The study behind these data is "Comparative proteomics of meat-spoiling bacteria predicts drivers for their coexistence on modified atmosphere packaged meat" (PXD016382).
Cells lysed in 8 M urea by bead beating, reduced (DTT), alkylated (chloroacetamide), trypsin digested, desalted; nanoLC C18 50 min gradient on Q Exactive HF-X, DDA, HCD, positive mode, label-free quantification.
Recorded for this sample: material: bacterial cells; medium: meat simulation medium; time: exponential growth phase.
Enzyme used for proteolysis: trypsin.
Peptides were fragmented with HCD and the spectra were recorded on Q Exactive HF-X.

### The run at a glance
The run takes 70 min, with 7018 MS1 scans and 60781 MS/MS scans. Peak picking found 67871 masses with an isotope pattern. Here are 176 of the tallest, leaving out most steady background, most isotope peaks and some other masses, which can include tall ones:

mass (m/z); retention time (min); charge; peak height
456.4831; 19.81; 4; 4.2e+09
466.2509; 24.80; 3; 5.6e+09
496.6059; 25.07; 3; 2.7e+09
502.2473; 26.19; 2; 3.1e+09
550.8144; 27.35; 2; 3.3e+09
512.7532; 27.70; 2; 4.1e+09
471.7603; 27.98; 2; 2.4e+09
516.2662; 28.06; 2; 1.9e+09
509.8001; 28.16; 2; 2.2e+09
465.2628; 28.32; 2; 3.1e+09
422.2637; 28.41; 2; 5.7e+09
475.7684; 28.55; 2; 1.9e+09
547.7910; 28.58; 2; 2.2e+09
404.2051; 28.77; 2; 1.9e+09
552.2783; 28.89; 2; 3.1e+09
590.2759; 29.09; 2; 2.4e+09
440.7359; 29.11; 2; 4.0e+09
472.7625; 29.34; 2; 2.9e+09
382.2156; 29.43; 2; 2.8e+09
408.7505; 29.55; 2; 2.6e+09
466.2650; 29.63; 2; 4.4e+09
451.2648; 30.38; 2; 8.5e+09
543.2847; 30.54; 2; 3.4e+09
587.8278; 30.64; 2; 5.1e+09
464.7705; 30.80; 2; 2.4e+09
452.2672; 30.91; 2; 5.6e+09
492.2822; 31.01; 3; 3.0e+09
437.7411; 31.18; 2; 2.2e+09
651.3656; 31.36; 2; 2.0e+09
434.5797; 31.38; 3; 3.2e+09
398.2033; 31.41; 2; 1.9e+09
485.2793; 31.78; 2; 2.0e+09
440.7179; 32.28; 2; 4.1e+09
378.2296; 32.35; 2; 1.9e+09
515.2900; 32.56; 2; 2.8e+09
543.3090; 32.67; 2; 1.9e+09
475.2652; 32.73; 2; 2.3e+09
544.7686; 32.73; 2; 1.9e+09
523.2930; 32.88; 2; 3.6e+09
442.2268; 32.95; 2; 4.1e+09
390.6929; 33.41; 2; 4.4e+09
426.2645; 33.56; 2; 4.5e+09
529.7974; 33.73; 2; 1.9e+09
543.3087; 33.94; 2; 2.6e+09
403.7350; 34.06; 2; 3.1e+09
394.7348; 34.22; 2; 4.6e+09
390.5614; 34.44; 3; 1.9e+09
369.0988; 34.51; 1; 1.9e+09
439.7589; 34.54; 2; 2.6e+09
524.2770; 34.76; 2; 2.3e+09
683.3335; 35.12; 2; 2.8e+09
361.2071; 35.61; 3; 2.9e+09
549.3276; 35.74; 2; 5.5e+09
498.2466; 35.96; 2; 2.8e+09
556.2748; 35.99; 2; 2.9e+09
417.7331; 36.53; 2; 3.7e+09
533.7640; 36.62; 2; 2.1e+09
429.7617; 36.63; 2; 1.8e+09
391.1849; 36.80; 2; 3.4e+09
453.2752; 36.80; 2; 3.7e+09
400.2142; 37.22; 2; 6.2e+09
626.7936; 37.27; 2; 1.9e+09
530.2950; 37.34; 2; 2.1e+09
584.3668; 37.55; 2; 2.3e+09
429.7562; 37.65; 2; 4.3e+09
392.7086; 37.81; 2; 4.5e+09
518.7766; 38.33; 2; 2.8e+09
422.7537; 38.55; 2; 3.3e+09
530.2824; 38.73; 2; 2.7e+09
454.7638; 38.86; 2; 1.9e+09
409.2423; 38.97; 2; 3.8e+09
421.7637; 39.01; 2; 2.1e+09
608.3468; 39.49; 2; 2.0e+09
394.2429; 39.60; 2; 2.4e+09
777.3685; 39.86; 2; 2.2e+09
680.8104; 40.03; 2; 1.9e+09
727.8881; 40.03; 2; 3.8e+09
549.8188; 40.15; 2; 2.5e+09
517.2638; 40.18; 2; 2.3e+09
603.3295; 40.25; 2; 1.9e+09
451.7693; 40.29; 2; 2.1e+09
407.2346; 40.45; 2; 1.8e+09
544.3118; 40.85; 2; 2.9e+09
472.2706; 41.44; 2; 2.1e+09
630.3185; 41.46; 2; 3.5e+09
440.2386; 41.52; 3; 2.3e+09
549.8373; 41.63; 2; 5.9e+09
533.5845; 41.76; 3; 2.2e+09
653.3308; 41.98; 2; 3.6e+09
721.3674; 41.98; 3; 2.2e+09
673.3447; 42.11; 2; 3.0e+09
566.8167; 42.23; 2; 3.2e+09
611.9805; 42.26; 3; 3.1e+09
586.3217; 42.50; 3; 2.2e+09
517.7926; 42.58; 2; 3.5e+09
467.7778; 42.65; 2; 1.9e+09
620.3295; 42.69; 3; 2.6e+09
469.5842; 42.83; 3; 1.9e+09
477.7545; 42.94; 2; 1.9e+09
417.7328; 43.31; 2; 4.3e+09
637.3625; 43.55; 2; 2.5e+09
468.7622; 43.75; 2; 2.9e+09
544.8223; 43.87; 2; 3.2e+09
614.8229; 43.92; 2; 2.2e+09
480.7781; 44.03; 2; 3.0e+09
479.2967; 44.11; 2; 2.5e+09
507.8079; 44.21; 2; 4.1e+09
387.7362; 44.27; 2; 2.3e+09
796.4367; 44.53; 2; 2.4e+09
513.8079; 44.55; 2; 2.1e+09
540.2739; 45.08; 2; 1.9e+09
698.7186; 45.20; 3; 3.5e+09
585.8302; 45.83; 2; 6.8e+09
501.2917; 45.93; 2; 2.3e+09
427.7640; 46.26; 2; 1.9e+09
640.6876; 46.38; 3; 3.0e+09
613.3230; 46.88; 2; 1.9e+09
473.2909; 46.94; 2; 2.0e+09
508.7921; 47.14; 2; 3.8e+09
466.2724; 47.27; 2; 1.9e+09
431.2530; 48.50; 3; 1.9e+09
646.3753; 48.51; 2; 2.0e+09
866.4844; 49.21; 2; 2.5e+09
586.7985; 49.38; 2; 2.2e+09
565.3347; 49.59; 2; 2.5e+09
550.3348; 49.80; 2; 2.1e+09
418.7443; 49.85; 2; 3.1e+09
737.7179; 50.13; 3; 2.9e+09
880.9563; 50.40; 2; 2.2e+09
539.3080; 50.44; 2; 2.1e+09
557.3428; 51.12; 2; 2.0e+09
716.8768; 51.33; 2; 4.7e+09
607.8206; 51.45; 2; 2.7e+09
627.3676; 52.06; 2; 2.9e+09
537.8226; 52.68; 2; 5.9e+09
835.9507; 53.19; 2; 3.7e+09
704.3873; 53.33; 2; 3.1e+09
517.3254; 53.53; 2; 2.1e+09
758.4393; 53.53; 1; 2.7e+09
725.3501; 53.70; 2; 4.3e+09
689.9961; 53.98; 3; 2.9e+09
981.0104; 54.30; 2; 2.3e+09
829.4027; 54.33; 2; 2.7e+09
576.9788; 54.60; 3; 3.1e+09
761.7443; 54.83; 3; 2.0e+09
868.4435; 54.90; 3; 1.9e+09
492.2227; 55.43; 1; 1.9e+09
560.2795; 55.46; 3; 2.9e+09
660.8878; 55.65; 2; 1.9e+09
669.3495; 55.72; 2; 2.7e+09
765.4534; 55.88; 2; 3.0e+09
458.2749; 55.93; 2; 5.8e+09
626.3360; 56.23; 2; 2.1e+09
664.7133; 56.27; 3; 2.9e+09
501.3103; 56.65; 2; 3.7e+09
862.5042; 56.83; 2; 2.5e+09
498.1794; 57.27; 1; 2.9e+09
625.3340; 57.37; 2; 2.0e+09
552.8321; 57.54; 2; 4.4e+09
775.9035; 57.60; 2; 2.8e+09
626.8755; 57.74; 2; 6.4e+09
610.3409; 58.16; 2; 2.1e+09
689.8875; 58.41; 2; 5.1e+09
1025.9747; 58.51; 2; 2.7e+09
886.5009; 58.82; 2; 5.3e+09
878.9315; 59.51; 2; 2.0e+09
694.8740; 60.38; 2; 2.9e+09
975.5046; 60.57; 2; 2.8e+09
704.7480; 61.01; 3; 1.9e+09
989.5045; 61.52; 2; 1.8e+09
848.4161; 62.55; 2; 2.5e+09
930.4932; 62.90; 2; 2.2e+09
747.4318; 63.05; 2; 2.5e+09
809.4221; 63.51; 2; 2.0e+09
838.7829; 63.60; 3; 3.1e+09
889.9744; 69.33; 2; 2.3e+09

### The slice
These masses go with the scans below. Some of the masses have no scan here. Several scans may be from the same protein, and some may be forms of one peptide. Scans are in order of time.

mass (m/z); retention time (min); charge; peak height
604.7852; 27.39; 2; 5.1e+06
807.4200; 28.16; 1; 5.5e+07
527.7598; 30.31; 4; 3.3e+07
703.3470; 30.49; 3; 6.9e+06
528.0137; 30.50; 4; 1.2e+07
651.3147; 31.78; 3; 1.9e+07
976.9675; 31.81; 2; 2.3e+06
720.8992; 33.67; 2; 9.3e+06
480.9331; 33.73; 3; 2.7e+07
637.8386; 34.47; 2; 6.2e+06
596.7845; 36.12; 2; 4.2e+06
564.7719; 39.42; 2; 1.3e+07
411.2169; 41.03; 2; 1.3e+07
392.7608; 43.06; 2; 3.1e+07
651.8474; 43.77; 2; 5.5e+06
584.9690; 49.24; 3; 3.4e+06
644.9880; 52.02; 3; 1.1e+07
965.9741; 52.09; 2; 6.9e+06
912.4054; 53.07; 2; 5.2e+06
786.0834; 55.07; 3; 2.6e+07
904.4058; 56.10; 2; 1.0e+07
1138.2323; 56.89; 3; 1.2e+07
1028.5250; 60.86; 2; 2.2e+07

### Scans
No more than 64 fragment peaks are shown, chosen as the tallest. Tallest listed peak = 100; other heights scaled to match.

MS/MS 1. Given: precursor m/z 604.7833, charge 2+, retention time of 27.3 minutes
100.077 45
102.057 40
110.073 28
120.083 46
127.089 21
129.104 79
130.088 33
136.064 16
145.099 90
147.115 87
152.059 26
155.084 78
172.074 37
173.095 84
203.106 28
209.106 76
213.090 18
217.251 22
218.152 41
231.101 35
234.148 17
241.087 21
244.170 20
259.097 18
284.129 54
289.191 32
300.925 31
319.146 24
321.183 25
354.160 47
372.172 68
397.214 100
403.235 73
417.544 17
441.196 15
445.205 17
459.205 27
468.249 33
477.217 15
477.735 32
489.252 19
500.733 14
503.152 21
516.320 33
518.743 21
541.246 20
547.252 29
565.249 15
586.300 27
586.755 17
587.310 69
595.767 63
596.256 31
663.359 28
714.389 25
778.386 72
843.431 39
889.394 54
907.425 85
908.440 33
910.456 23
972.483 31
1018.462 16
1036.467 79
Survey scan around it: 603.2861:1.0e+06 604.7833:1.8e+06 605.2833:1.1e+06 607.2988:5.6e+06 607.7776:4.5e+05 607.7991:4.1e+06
Putative peptide: ATEEDM[Oxidation]INAAK
Assignment confidence: 99%
Peak identities: a2 (145.099), y1 (147.115), y8 (907.425), b2 (173.095), y9 (1036.467), y1-H2O (129.104), b2-H2O (155.084), y4 (403.235), y7 (778.386), b3-H2O (284.129), y2 (218.152), imm. E (102.057), y8-CH4SO (843.431), internal-TE (231.101), y5 (516.320), y1-NH3 (130.088), y3 (289.191), y6 (663.359), internal-TE-CO (203.106), y7-CH4SO (714.389), y9²⁺ (518.743), internal-EE-H2O (241.087), internal-EE (259.097), internal-TE-H2O (213.090), y8-H2O²⁺ (445.205), y9-H2O (1018.462)

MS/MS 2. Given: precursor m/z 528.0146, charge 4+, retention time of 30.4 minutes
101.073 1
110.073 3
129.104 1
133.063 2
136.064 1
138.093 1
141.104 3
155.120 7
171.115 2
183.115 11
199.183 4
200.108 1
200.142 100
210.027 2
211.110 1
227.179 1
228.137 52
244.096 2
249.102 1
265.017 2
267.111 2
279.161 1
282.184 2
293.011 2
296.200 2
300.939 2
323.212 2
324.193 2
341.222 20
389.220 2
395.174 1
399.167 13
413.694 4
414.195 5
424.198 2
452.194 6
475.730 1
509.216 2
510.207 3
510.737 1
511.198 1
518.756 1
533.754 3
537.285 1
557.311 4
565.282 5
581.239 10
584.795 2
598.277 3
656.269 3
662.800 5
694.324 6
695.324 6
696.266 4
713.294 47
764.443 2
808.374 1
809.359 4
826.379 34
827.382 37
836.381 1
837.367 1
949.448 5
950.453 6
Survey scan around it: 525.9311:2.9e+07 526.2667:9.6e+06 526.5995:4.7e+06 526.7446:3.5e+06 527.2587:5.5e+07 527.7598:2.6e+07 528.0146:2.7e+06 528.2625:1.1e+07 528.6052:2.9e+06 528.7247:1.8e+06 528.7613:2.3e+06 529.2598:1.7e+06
Putative peptide: RLSDVHDQDEEINPAGGQK via the M+1 peak
Assignment confidence: 65%
Peak identities: b11²⁺ (662.800), y6 (557.311), b10²⁺ (598.277), b9²⁺ (533.754), imm. H (110.073), y4 (389.220), y6²⁺ (279.161), y1-H2O (129.104), imm. Q (101.073), y2²⁺ (138.093)

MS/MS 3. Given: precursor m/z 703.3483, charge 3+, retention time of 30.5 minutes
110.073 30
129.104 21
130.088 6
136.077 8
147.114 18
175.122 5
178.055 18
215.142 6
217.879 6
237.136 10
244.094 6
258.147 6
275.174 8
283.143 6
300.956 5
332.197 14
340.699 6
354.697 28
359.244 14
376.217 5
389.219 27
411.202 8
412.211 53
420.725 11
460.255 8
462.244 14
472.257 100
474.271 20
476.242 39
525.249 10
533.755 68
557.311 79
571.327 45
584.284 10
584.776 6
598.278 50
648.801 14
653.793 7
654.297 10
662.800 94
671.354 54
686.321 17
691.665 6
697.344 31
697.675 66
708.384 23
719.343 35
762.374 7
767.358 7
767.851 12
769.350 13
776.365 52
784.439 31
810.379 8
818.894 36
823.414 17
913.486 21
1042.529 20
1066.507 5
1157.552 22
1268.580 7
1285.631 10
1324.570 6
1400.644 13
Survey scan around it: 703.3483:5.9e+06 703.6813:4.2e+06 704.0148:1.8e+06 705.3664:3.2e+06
Putative peptide: RLSDVHDQDEEINPAGGQK
Assignment confidence: 99%
Peak identities: b4 (472.257), b11²⁺ (662.800), y6 (557.311), b9²⁺ (533.755), precursor-NH3³⁺ (697.675), y7 (671.354), b7²⁺ (412.211), b13²⁺ (776.365), b10²⁺ (598.278), b5 (571.327), b8²⁺ (476.242), y15²⁺ (818.894), b12²⁺ (719.343), precursor-H2O³⁺ (697.344), y8 (784.439), imm. H (110.073), b6²⁺ (354.697), y4 (389.219), b6 (708.384), y11 (1157.552), y9 (913.486), y1-H2O (129.104), y10 (1042.529), y1 (147.114), b7 (823.414), y3 (332.197), y13 (1400.644), y14²⁺ (769.350), b13-NH3²⁺ (767.851), b11-H2O²⁺ M+1 (654.297), internal-VH (237.136), internal-PAGGQ (411.202), y5 (460.255), y2 (275.174), y15-NH3²⁺ (810.379), b11-H2O²⁺ (653.793), b13-H2O²⁺ (767.358), y12-NH3 (1268.580), y1-NH3 (130.088), internal-NPA (283.143), y2-NH3 (258.147), internal-DQ (244.094), b9 (1066.507)

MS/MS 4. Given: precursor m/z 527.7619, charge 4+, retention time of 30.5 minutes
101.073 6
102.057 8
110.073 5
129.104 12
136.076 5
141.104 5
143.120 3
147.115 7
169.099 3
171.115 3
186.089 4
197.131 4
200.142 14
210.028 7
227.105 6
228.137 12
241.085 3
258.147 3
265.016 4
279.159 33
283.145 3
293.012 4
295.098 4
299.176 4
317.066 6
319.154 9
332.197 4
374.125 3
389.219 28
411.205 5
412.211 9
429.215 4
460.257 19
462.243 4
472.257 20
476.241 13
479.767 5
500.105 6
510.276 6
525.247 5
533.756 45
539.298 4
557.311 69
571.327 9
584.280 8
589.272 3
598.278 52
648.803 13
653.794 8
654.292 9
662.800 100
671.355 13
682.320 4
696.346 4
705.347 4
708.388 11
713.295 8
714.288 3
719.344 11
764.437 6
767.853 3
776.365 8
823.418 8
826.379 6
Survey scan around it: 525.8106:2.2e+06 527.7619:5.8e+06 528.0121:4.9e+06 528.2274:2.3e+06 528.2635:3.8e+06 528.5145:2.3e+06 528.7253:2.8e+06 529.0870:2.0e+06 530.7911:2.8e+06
Same neutral mass as scan 3, in a different charge state and at about the same time. Recurring here: scan 3's b12²⁺, b13²⁺, y1, y3, y4, y5, y6 and y7.
Putative peptide: RLSDVHDQDEEINPAGGQK
Assignment confidence: 99%
Peak identities: b11²⁺ (662.800), y6 (557.311), b10²⁺ (598.278), b9²⁺ (533.756), y6²⁺ (279.159), y4 (389.219), b4 (472.257), y5 (460.257), internal-IN-CO (200.142), b8²⁺ (476.241), y7 (671.355), internal-IN (228.137), y1-H2O (129.104), b6 (708.388), b12²⁺ (719.344), b11-NH3²⁺ (654.292), b7²⁺ (412.211), b5 (571.327), b11-H2O²⁺ (653.794), b13²⁺ (776.365), b7 (823.418), imm. E (102.057), y1 (147.115), imm. Q (101.073), imm. H (110.073), internal-PAGGQ (411.205), internal-PA-CO (141.104), b9-NH3²⁺ (525.247), internal-GQ (186.089), y3 (332.197), b10-H2O²⁺ (589.272), internal-NPA (283.145), b13-NH3²⁺ (767.853), y2-NH3 (258.147), internal-PA (169.099), internal-DEE (374.125)

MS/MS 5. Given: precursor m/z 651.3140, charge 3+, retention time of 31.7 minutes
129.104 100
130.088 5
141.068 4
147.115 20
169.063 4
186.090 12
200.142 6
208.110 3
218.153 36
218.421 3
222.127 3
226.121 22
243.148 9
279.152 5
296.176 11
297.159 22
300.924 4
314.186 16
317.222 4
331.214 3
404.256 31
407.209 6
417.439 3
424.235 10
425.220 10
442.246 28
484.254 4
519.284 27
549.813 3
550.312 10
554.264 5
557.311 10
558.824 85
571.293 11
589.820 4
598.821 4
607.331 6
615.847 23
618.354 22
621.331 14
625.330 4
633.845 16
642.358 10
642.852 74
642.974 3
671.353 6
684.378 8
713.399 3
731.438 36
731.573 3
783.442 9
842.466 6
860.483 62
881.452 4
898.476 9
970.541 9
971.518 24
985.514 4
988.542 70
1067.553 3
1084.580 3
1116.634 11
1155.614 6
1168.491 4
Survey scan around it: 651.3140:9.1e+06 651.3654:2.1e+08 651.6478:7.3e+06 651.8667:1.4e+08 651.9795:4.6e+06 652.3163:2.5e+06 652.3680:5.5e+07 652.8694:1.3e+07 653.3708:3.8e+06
Relative to scan 4, the neutral mass is about 156.10 Da lighter. Recurring here: scan 4's y1, y6 and y7.
Putative peptide: LSDVHDQDEEINPAGGQK
Assignment confidence: 60%
Peak identities: y1-H2O (129.104), y1 (147.115), y6 (557.311), y7 (671.353), y1-NH3 (130.088), b10 (1168.491)
Likely also present: ANKQELVDSVAK [z=2] - b2 (186.090), y2 (218.153), b3 (314.186), y3 (317.222), y4 (404.256), b4 (442.246), y5 (519.284), b5 (571.293), y6 (618.354), b6 (684.378), y7 (731.438), b7 (783.442), y8 (860.483), b8 (898.476), y9 (988.542), b10 (1084.580), y10 (1116.634), b11 (1155.614)

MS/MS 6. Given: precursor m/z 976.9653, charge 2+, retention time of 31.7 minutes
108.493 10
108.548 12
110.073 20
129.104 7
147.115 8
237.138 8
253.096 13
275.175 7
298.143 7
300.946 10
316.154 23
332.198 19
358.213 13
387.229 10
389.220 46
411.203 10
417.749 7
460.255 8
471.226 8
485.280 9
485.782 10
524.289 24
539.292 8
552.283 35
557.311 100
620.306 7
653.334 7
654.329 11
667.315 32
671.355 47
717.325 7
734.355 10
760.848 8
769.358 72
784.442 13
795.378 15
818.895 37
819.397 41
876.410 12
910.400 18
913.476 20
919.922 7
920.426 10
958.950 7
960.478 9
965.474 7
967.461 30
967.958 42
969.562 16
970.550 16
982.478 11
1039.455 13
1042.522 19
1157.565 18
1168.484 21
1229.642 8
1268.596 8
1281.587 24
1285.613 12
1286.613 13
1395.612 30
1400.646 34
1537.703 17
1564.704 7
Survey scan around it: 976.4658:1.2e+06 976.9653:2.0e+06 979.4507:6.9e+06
Putative peptide: LSDVHDQDEEINPAGGQK via the M+1 peak
Assignment confidence: 99%
Peak identities: y6 (557.311), y14²⁺ (769.358), y7 (671.355), y4 (389.220), precursor-NH3²⁺ (967.958), y15²⁺ M+1 (819.397), y15²⁺ (818.895), b5 (552.283), y13 (1400.646), b6 (667.315), b12 (1395.612), precursor-H2O²⁺ (967.461), a5 (524.289), b11 (1281.587), b3 (316.154), b10 (1168.484), imm. H (110.073), y9 (913.476), y3 (332.198), y10 (1042.522), y11 (1157.565), b8 (910.400), y14 (1537.703), b7 (795.378), y12 M+1 (1286.613), y8 (784.442), b9 (1039.455), internal-HD (253.096), y16²⁺ (876.410), y12 (1285.613), y7-NH3 (654.329), y17²⁺ M+1 (920.426), internal-PAGGQ (411.203), y14-NH3²⁺ (760.848), y5 (460.255), y1 (147.115), internal-VH (237.138), y12-NH3 (1268.596), b3-H2O (298.143), y17²⁺ (919.922), y2 (275.175), y1-H2O (129.104)

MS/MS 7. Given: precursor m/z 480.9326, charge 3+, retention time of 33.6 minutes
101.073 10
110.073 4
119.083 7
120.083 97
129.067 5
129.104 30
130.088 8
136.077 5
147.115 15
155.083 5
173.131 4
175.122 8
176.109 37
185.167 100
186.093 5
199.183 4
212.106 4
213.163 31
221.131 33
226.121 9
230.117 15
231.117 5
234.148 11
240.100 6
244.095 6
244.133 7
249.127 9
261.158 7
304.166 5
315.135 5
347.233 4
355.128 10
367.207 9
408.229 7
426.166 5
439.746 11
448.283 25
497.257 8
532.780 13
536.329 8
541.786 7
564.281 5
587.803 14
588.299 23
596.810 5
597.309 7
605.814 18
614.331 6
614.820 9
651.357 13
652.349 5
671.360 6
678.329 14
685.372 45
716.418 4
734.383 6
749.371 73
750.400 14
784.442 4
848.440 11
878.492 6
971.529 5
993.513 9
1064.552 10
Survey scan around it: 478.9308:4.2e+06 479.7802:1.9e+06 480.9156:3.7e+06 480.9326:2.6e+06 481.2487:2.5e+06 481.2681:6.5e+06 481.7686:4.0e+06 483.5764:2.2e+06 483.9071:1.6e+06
Putative peptide: VIEQGSHETLLSK
Assignment confidence: 90%
Lower-ranked matches: VIEQGSHELTLSK, probability 5%
Peak identities (best match): a2 (185.167), b2 (213.163), y1-H2O (129.104), y11-H2O²⁺ (605.814), y1 (147.115), y2 (234.148), imm. Q (101.073), y11²⁺ (614.820), y1-NH3 (130.088), y10-NH3²⁺ (541.786), y12²⁺ (671.360), internal-EQG (315.135), y9 (971.529), y3 (347.233), imm. H (110.073)
Likely also present: FTQADGAVDKFNK [z=3] - b2 (249.127), y2 (261.158), y3 (408.229), y4 (536.329), y5 (651.357), y9 (993.513), y10 (1064.552)

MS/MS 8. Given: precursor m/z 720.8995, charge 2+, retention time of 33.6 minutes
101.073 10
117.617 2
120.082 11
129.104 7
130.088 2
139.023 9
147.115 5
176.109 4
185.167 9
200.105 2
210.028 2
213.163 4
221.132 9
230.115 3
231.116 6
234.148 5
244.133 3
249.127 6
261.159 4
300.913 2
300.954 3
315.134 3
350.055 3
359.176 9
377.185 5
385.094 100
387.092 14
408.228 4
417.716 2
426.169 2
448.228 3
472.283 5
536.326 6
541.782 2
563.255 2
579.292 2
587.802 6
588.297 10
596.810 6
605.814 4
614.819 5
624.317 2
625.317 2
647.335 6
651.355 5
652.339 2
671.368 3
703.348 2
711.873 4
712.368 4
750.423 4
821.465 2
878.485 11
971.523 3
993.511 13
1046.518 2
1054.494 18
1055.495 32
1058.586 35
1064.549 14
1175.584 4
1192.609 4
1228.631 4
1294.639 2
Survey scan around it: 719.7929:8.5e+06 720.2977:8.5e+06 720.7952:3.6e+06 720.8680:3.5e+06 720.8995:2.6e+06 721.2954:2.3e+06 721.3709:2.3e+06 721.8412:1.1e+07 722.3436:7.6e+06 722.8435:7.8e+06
Same neutral mass as scan 7, in a different charge state and at about the same time. Recurring here: that scan's b2, y1, y2, y9, y11²⁺ and y12²⁺.
Putative peptide: VIEQGSHETLLSK
Assignment confidence: 90%
Peak identities: imm. Q (101.073), a2 (185.167), y1-H2O (129.104), y1 (147.115), y11²⁺ (614.819), y2 (234.148), precursor-NH3²⁺ (712.368), b2 (213.163), y11 (1228.631), y11-H2O²⁺ (605.814), y9 (971.523), y12²⁺ (671.368), y1-NH3 (130.088), y10-NH3²⁺ (541.782)
Likely also present: FTQADGAVDKFNK [z=2] - b2 (249.127), y2 (261.159), b3 (377.185), y3 (408.228), b4 (448.228), y4 (536.326), b5 (563.255), y5 (651.355), y6 (750.423), y7 (821.465), y8 (878.485), y9 (993.511), y10 (1064.549), y11 (1192.609)

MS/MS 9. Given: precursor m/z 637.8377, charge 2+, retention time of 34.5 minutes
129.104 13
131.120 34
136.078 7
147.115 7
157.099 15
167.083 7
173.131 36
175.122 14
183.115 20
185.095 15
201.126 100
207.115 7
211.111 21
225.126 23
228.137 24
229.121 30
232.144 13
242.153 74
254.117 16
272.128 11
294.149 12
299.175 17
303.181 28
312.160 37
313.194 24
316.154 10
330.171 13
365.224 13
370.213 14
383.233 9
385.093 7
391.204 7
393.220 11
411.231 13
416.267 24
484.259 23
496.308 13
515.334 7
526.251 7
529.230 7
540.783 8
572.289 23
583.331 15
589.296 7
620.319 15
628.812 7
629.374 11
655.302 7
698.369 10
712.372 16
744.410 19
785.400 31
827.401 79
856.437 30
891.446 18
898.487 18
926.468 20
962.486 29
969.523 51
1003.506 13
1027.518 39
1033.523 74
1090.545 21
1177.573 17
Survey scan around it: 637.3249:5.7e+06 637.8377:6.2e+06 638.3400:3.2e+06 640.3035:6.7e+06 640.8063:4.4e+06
Putative peptide: IQAAM[Oxidation]DNVIAGR
Assignment confidence: 99%
Peak identities: b2 (242.153), y10 (1033.523), y10-CH4SO (969.523), y9 (962.486), y3 (303.181), y4 (416.267), b3 (313.194), b2-NH3 (225.126), y11-H2O²⁺ (572.289), y7 (744.410), y8 (891.446), y9-CH4SO (898.487), y1 (175.122), y2 (232.144), y5 (515.334)

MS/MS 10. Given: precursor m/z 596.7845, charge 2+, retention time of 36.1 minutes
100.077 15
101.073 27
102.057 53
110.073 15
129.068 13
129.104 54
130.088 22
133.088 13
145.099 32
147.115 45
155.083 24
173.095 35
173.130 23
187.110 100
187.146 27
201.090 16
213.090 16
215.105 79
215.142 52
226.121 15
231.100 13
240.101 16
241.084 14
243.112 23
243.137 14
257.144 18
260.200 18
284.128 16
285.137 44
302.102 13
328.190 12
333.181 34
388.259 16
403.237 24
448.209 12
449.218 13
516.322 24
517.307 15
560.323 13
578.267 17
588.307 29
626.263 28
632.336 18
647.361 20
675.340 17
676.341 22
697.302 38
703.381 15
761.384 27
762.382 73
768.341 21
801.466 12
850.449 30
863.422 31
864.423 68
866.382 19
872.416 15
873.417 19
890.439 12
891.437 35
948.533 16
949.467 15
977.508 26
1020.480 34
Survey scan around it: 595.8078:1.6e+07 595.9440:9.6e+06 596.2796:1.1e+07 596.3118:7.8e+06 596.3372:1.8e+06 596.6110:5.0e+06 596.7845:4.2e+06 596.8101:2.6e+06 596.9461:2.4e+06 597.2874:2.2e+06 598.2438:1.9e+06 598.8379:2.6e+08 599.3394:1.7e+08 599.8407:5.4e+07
Against scan 1, the neutral mass is about 16.00 Da lighter. Recurring here: that scan's b2, y1, y4 and y5. Shifted by that mass: that scan's y6 to 647.361, y8 to 891.437, y9 to 1020.480.
Putative peptide: ATEEDMINAAK
Assignment confidence: 99%
Peak identities: y1-H2O (129.104), imm. E (102.057), y1 (147.115), y8 (891.437), b2 (173.095), y9 (1020.480), a2 (145.099), y4 (403.237), y5 (516.322), b2-H2O (155.083), y1-NH3 (130.088), y6 (647.361), b3-H2O (284.128)
Likely also present: HFPDEAAEQEDEGAIK [z=3] - y2 (260.200), b2 (285.137), y4 (388.259), y5 (517.307), b5 (626.263), y6 (632.336), b6 (697.302), b7 (768.341)

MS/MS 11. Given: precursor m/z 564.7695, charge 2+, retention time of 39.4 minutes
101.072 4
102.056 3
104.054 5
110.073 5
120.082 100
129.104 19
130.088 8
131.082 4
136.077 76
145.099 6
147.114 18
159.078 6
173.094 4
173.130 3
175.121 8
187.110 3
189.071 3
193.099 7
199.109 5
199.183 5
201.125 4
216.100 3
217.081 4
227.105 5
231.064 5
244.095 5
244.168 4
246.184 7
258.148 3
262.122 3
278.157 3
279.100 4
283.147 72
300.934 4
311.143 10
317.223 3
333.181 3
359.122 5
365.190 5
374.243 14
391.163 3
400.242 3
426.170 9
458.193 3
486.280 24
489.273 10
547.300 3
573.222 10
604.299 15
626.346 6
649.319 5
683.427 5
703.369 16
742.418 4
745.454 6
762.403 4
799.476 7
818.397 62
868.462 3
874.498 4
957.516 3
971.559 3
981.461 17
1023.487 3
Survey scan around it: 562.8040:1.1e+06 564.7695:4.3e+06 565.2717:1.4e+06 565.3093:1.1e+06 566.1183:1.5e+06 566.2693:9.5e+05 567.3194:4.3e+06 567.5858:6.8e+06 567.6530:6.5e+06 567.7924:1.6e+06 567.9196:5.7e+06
Putative peptide: FYDVDDGAVK
Assignment confidence: 99%
Peak identities: imm. F (120.082), imm. Y (136.077), a2 (283.147), y8 (818.397), y1-H2O (129.104), y1 (147.114), y9 (981.461), y7 (703.369), y6 (604.299), y4 (374.243), b2 (311.143), y5 (489.273), b3 (426.170), y1-NH3 (130.088), y2 (246.184), internal-DGA (244.095), internal-DDGA (359.122), internal-DD (231.064), internal-YD (279.100), y3 (317.223)

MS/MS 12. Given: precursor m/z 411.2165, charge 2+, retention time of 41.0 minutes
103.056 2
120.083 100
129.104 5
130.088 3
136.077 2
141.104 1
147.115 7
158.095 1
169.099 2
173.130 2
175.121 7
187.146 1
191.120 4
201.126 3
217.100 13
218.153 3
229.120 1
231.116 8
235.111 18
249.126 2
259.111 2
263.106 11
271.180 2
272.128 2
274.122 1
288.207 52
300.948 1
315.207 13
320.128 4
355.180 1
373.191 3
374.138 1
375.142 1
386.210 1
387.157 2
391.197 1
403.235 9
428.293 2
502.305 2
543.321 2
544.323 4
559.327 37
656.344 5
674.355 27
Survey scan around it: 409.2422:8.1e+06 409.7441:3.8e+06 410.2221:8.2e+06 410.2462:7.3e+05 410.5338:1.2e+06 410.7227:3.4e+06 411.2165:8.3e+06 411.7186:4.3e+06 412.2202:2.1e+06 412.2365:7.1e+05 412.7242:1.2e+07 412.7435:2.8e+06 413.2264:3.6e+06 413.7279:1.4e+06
Putative peptide: FDGVDIR
Assignment confidence: 99%
Peak identities: imm. F (120.083), y2 (288.207), y5 (559.327), y6 (674.355), a2 (235.111), b2 (263.106), y3 (403.235), y1 (175.121), y6-H2O (656.344), b3 (320.128), internal-DI-CO (201.126), internal-DGV (272.128), y2-NH3 (271.180), y4 (502.305), internal-DGVD (387.157), y1-NH3 (158.095), y3-NH3 (386.210), internal-DI (229.120)

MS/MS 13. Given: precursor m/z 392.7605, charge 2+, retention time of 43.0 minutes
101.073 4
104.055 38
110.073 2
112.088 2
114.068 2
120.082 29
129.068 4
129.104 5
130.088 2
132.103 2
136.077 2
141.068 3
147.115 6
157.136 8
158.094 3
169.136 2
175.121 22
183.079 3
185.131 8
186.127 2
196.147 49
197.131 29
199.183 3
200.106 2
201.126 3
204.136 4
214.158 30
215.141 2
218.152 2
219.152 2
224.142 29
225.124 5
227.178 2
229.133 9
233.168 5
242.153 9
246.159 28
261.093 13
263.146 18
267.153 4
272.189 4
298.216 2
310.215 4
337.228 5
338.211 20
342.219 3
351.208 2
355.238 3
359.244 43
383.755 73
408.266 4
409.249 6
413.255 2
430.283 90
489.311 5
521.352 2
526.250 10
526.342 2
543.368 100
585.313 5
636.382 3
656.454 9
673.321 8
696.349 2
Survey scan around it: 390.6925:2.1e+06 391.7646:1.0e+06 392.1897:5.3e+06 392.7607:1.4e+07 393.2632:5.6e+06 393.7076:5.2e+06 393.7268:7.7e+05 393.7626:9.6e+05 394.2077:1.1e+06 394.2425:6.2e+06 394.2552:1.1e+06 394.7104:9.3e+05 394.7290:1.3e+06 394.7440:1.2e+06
Putative peptide: QLLAIAR
Assignment confidence: 99%
Peak identities: y5 (543.368), y4 (430.283), precursor-H2O²⁺ (383.755), y3 (359.244), a2 (214.158), b2-H2O (224.142), y2 (246.159), y1 (175.121), b3-NH3 (338.211), y2-NH3 (229.133), y6 (656.454), b2 (242.153), internal-LA (185.131), internal-LA-CO (157.136), b4-NH3 (409.249), b2-NH3 (225.124), b3-H2O (337.228), b4-H2O (408.266), y5²⁺ (272.189), a1 (101.073), y1-NH3 (158.094), b3 (355.238), y3-NH3 (342.219), internal-LL-CO (199.183), y5-NH3 (526.342), internal-LL (227.178), internal-LLA (298.216), y4-NH3 (413.255), b5-H2O (521.352), imm. R-NH3 (112.088)

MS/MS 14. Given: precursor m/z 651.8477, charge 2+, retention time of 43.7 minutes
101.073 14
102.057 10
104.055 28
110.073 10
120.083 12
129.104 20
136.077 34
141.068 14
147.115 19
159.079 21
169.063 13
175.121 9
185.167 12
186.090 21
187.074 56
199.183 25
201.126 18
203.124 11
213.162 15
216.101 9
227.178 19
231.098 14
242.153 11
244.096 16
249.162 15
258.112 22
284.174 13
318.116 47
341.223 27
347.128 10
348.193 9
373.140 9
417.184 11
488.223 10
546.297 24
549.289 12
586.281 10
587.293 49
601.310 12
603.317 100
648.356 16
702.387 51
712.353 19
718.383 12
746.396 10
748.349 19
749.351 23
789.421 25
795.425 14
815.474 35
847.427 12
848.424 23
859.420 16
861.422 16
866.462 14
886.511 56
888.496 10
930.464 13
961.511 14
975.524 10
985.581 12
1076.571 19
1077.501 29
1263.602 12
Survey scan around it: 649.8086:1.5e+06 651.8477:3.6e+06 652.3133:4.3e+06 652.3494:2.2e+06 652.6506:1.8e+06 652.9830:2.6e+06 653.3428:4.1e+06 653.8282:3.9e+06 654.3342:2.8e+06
Putative peptide: GEMVALVGPTGSGK
Assignment confidence: 99%
Peak identities: y7 (603.317), y10 (886.511), b2 (187.074), y8 (702.387), b3 (318.116), y9 (815.474), imm. M (104.055), internal-ALVG (341.223), y6 (546.297), a2 (159.079), y1-H2O (129.104), y1 (147.115), b2-H2O (169.063), b6 (601.310), y11 (985.581), b4 (417.184), b5 (488.223), imm. E (102.057), y4 (348.193)
Likely also present: DAGEAFYLNM[Oxidation]R [z=2] - y1 (175.121), b3 (244.096), b4 (373.140), y4 (549.289), y5 (712.353), y6 (859.420), y7 (930.464)

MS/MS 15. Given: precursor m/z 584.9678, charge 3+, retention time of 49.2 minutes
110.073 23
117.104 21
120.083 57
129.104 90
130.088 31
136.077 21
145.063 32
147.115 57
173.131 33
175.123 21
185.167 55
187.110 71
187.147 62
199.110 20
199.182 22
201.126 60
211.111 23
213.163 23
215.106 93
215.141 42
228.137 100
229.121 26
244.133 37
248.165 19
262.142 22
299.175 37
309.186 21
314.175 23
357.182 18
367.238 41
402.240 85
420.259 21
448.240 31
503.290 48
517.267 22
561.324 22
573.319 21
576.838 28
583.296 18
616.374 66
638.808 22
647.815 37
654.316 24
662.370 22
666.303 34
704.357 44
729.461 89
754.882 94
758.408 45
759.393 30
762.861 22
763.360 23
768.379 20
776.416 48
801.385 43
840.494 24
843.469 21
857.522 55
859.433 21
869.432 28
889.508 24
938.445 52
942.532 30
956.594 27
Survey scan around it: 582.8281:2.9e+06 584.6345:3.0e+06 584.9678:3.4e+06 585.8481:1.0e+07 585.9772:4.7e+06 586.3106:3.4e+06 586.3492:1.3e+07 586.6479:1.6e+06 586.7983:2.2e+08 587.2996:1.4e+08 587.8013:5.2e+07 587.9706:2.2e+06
Putative peptide: SGVTLENIHFGYTADK via the M+1 peak
Assignment confidence: 99%
Peak identities: y13²⁺ (754.882), y1-H2O (129.104), y1 (147.115), imm. F (120.083), y8 (938.445), y12²⁺ (704.357), y7 (801.385), y11²⁺ (647.815), b3 (244.133), b2 (145.063), y1-NH3 (130.088), y6 (654.316), imm. H (110.073), y11-H2O²⁺ (638.808), y9-H2O²⁺ (517.267), y2 (262.142), imm. Y (136.077), internal-LEN (357.182), y10²⁺ (583.296)

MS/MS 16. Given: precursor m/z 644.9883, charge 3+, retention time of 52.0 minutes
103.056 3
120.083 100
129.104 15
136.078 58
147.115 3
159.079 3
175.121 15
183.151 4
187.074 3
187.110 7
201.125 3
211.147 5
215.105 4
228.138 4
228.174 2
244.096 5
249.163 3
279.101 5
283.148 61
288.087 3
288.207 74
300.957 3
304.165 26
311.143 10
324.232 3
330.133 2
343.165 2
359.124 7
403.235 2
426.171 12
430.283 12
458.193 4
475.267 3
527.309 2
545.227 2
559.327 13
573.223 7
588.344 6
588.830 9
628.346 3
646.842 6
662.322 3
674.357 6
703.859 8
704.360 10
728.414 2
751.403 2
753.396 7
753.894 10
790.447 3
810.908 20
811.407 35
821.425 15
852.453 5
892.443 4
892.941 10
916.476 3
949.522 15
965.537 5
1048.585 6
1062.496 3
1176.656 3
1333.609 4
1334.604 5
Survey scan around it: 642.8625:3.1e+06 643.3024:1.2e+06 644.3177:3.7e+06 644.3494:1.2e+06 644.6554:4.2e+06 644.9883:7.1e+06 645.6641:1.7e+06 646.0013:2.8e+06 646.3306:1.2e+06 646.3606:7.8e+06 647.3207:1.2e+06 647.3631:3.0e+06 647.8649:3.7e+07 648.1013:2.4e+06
Putative peptide: FYDVDDGAVKFDGVDIR via the M+2 peak
Assignment confidence: 99%
Peak identities: imm. F (120.083), y2 (288.207), a2 (283.148), imm. Y (136.078), y15²⁺ M+1 (811.407), y15²⁺ (810.908), y7 (821.425), y1 (175.121), y8 (949.522), y5 (559.327), b3 (426.171), b2 (311.143), y16²⁺ M+1 (892.941), y13²⁺ M+1 (704.360), y14²⁺ M+1 (753.894), y11²⁺ (588.830), y13²⁺ (703.859), y14²⁺ (753.396), internal-DV-CO (187.110), internal-DDGA (359.124), y6 (674.357), y9 (1048.585), internal-DGA (244.096), internal-YD (279.101), y16²⁺ (892.443), internal-DV (215.105), internal-GAV (228.138), internal-DDG (288.087), y8²⁺ (475.267), y11 (1176.656), internal-VK (228.174), internal-DGAV (343.165), y3 (403.235), internal-DVD (330.133)

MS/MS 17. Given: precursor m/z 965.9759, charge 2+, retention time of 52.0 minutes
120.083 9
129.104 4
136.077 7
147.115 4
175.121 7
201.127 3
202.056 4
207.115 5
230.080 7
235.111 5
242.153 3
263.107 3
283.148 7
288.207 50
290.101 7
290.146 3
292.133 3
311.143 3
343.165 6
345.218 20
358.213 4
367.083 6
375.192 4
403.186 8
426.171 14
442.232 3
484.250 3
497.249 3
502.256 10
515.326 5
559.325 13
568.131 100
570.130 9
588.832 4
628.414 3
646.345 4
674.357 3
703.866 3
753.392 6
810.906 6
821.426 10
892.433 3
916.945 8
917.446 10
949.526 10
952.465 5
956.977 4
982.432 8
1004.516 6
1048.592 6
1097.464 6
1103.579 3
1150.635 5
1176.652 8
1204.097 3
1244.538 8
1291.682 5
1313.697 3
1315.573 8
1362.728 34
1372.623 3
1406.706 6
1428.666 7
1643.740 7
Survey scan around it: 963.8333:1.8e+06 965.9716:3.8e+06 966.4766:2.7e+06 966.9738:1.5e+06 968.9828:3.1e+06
Against scan 11, this peptide measures about 802.41 Da heavier. Shared peaks include scan 11's b2 and b3. Moved by the same mass: that scan's y1 to 949.526 (y8 here), y2 to 1048.592 (y9 here), y4 to 1176.652 (y11 here), y5 to 1291.682 (y12 here), y6 to 1406.706 (y13 here).
Putative peptide: FYDVDDGAVKFDGVDIR
Assignment confidence: 99%
Peak identities: y2 (288.207), b3 (426.171), y5 (559.325), y8 (949.526), y7 (821.426), imm. F (120.083), b9 (982.432), y11 (1176.652), b15 (1643.740), a2 (283.148), imm. Y (136.077), y1 (175.121), y13 (1406.706), y9 (1048.592), internal-DGAV (343.165), y15²⁺ (810.906), y14²⁺ (753.392), y12 (1291.682), y12²⁺ (646.345), precursor-H2O²⁺ (956.977), y11²⁺ (588.832), b2 (311.143), b12 (1372.623), y6 (674.357), y16²⁺ (892.433), y13²⁺ (703.866)

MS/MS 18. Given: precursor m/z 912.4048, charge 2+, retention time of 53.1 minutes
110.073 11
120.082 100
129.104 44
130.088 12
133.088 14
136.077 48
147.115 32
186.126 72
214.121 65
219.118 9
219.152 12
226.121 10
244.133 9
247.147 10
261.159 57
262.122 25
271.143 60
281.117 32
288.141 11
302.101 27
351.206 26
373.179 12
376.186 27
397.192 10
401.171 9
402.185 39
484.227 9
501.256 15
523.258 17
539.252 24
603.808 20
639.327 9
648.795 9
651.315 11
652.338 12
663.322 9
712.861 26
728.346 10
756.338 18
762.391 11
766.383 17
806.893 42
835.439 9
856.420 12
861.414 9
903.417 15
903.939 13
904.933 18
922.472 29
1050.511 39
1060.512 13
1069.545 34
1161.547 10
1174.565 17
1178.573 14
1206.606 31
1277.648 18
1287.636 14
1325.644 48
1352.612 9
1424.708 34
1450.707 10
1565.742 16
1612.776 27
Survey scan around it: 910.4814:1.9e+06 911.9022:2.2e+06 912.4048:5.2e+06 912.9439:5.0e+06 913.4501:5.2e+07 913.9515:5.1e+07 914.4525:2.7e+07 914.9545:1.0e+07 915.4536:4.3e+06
Putative peptide: not identified

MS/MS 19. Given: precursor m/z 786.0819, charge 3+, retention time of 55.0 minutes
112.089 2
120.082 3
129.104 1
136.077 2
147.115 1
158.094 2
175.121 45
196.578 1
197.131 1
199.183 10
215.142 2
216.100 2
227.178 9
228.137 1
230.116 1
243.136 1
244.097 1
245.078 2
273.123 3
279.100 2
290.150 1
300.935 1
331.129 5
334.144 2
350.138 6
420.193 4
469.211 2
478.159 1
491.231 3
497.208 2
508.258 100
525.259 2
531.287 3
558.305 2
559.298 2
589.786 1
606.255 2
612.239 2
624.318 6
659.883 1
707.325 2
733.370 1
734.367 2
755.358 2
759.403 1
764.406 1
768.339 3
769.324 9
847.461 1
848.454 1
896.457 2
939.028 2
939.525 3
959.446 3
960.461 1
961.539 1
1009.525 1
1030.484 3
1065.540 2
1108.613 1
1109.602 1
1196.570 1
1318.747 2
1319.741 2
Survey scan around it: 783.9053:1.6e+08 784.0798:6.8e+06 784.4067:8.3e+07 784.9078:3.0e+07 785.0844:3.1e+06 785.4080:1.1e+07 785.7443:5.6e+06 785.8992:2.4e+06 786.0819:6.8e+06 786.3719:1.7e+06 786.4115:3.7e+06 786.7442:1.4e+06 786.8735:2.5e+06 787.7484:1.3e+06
Putative peptide: IIITQGLQEESIAGFMPHNEK via the M+1 peak
Assignment confidence: 85%
Peak identities: a2 (199.183), b2 (227.178), y5 (624.318), y9 (1030.484), imm. F (120.082), y8 (959.446), y6 (755.358), y1-H2O (129.104), y1 (147.115)

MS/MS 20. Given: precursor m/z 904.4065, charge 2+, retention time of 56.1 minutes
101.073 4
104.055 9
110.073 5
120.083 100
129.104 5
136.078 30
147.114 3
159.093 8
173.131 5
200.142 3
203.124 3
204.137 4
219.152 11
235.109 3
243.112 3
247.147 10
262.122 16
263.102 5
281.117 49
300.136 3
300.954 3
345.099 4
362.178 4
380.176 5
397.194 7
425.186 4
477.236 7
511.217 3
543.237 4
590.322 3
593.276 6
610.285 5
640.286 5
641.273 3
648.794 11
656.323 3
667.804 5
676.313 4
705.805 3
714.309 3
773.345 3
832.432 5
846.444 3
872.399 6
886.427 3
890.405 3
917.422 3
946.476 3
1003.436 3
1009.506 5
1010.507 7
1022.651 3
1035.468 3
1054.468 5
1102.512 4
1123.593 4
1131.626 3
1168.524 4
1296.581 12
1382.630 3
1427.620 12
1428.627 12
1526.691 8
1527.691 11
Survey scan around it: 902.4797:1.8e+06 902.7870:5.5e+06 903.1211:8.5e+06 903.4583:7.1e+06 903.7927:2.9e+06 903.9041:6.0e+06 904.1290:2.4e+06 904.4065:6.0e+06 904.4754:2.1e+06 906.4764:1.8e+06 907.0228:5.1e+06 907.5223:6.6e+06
Putative peptide: GGFYSELYHNQMVFD via the M+1 peak
Assignment confidence: 99%
Peak identities: imm. F (120.083), y2 (281.117), imm. Y (136.078), b3 (262.122), b12 M+1 (1428.627), b12 (1427.620), b11 (1296.581), b11²⁺ (648.794), internal-VF-CO (219.152), y12-H2O (1527.691), internal-VF (247.147), imm. M (104.055), b13 (1526.691), a4 (397.194), y7-H2O (872.399), b9 (1054.468), y2-H2O (263.102), imm. H (110.073), b11-NH3²⁺ (640.286), y3-H2O (362.178), b10 (1168.524), imm. Q (101.073), internal-YHNQ (543.237), b4 (425.186), y7 (890.405), b12²⁺ (714.309), y8-H2O (1035.468), internal-NQ (243.112), y12²⁺ (773.345), internal-HNQM (511.217), y11 (1382.630), b6 (641.273), b8 (917.422), b12-NH3²⁺ (705.805)

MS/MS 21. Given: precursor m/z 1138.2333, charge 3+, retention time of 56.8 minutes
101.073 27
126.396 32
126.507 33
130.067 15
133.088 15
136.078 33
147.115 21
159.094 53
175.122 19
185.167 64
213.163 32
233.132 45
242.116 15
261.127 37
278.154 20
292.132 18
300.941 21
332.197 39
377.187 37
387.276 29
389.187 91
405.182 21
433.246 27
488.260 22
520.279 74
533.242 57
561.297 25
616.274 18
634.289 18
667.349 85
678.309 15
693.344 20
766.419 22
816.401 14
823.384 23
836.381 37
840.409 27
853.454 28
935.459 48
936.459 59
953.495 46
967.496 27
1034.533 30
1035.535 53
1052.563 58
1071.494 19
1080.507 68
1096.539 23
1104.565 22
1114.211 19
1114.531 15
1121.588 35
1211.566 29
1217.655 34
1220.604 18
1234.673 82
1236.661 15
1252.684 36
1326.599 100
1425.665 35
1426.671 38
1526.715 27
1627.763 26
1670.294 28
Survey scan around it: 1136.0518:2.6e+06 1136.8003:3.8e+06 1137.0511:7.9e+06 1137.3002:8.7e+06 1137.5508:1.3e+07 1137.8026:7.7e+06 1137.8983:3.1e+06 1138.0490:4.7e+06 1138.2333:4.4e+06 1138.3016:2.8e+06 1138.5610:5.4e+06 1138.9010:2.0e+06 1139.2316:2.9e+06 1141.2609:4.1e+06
Putative peptide: QANIHEFIVSLPSGYQTTVDDENSVFSTGQK via the M+1 peak
Assignment confidence: 99%
Peak identities: y12 (1326.599), y6 (667.349), b11-H2O (1234.673), y5 (520.279), y20²⁺ (1080.507), internal-IV-CO (185.167), b9 (1052.563), internal-PSGYQ (533.242), b9-NH3 (1035.535), b8 (953.495), y3 (332.197), y13 M+1 (1426.671), b11 (1252.684), b10-H2O (1121.588), y13 (1425.665), imm. Y (136.078), internal-IV (213.163), b19-H2O²⁺ (1034.533), y11 (1211.566), y8 (853.454), y9 (967.496), b7 (840.409), y14 (1526.715), y4 (433.246), a1 (101.073), y15 (1627.763), b10-H2O²⁺ (561.297), y10 (1096.539), b7-NH3 (823.384), y7 (766.419), internal-PSGY (405.182), y1 (147.115), b6 (693.344), y20-H2O²⁺ (1071.494), internal-YQ (292.132), internal-PSGYQT (634.289), internal-PSG (242.116)

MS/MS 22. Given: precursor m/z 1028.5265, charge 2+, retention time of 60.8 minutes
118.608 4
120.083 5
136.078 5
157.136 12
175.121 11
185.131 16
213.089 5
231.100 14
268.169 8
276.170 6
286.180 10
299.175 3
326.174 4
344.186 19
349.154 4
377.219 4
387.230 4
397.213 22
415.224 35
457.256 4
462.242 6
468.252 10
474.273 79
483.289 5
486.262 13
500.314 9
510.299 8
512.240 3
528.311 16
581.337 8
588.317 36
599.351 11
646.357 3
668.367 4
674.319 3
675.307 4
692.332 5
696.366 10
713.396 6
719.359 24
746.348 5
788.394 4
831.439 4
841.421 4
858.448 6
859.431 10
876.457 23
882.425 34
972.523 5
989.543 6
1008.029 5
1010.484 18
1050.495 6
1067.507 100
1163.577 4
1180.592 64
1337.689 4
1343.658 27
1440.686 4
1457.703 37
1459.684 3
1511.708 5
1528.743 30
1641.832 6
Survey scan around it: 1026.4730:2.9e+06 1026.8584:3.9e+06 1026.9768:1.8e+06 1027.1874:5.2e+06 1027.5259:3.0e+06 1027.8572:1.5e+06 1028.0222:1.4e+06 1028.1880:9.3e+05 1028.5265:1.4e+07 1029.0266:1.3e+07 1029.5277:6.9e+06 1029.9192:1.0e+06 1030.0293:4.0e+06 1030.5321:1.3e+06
Putative peptide: AITELANYLGQYMNPTTR
Assignment confidence: 99%
Peak identities: y9 (1067.507), y4 (474.273), y10 (1180.592), y12 (1457.703), y5 (588.317), b4 (415.224), y7 (882.425), y13 (1528.743), y11 (1343.658), y6 (719.359), b8 (876.457), b4-H2O (397.213), internal-ITE (344.186), y8 (1010.484), b2 (185.131), b5 (528.311), internal-TE (231.100), a2 (157.136), b6 (599.351), y1 (175.121), b8-NH3 (859.431), b7-NH3 (696.366), b3 (286.180), a5 (500.314), b5-H2O (510.299), b6-H2O (581.337), b3-H2O (268.169), y14 (1641.832), b7 (713.396), b9 (989.543), y2 (276.170), internal-LANY (462.242), b8-H2O (858.448), y13-NH3 (1511.708), internal-TE-H2O (213.089), imm. Y (136.078), b9-NH3 (972.523), internal-ITE-H2O (326.174), a4 (387.230), y3 (377.219), internal-ANY (349.154), b12 (1337.689), y10-NH3 (1163.577), y12-NH3 (1440.686), internal-LAN (299.175)

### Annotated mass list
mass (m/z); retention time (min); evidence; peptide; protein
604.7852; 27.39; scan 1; ATEEDM[Oxidation]INAAK; ABC transporter ATP-binding protein (A0AB35FXX0)
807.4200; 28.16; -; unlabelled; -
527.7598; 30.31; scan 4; RLSDVHDQDEEINPAGGQK; ABC transporter ATP-binding protein (A0AB35FXX0)
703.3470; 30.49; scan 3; RLSDVHDQDEEINPAGGQK; ABC transporter ATP-binding protein (A0AB35FXX0)
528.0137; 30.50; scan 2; RLSDVHDQDEEINPAGGQK via the M+1 peak (uncertain); ABC transporter ATP-binding protein (A0AB35FXX0), if the peptide is right
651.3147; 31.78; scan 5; LSDVHDQDEEINPAGGQK (uncertain); ABC transporter ATP-binding protein (A0AB35FXX0), if the peptide is right
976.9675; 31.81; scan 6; LSDVHDQDEEINPAGGQK via the M+1 peak; ABC transporter ATP-binding protein (A0AB35FXX0)
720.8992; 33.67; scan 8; VIEQGSHETLLSK; ABC transporter ATP-binding protein (A0AB35FXX0)
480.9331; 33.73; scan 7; VIEQGSHETLLSK; ABC transporter ATP-binding protein (A0AB35FXX0)
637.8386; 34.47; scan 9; IQAAM[Oxidation]DNVIAGR; ABC transporter ATP-binding protein (A0AB35FXX0)
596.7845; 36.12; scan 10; ATEEDMINAAK; ABC transporter ATP-binding protein (A0AB35FXX0)
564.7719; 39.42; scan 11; FYDVDDGAVK; ABC transporter ATP-binding protein (A0AB35FXX0)
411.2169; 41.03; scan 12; FDGVDIR; ABC transporter ATP-binding protein (A0AB35FXX0)
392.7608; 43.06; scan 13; QLLAIAR; ABC transporter ATP-binding protein (A0AB35FXX0)
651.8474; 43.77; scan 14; GEMVALVGPTGSGK; ABC transporter ATP-binding protein (A0AB35FXX0)
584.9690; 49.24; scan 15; SGVTLENIHFGYTADK via the M+1 peak; ABC transporter ATP-binding protein (A0AB35FXX0)
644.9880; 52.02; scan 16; FYDVDDGAVKFDGVDIR via the M+2 peak; ABC transporter ATP-binding protein (A0AB35FXX0)
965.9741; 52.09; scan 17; FYDVDDGAVKFDGVDIR; ABC transporter ATP-binding protein (A0AB35FXX0)
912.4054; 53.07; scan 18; unlabelled; -
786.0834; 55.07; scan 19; IIITQGLQEESIAGFMPHNEK via the M+1 peak; ABC transporter ATP-binding protein (A0AB35FXX0)
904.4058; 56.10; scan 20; GGFYSELYHNQMVFD via the M+1 peak; ABC transporter ATP-binding protein (A0AB35FXX0)
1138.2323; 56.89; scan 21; QANIHEFIVSLPSGYQTTVDDENSVFSTGQK via the M+1 peak; ABC transporter ATP-binding protein (A0AB35FXX0)
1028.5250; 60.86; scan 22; AITELANYLGQYMNPTTR; ABC transporter ATP-binding protein (A0AB35FXX0)

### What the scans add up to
- Scans 1, 3, 4, 6, 7, 8, 9, 10, 11, 12, 13, 14, 15, 16, 17, 19, 20, 21 and 22: 15 peptides of ABC transporter ATP-binding protein (KII88_01760, A0AB35FXX0). These scans cover residues 46-63, 223-243, 328-346, 352-367, 380-393, 403-419, 455-503, 529-540 and 566-593 of its 593 residues. Scans 2 and 5 may belong here too.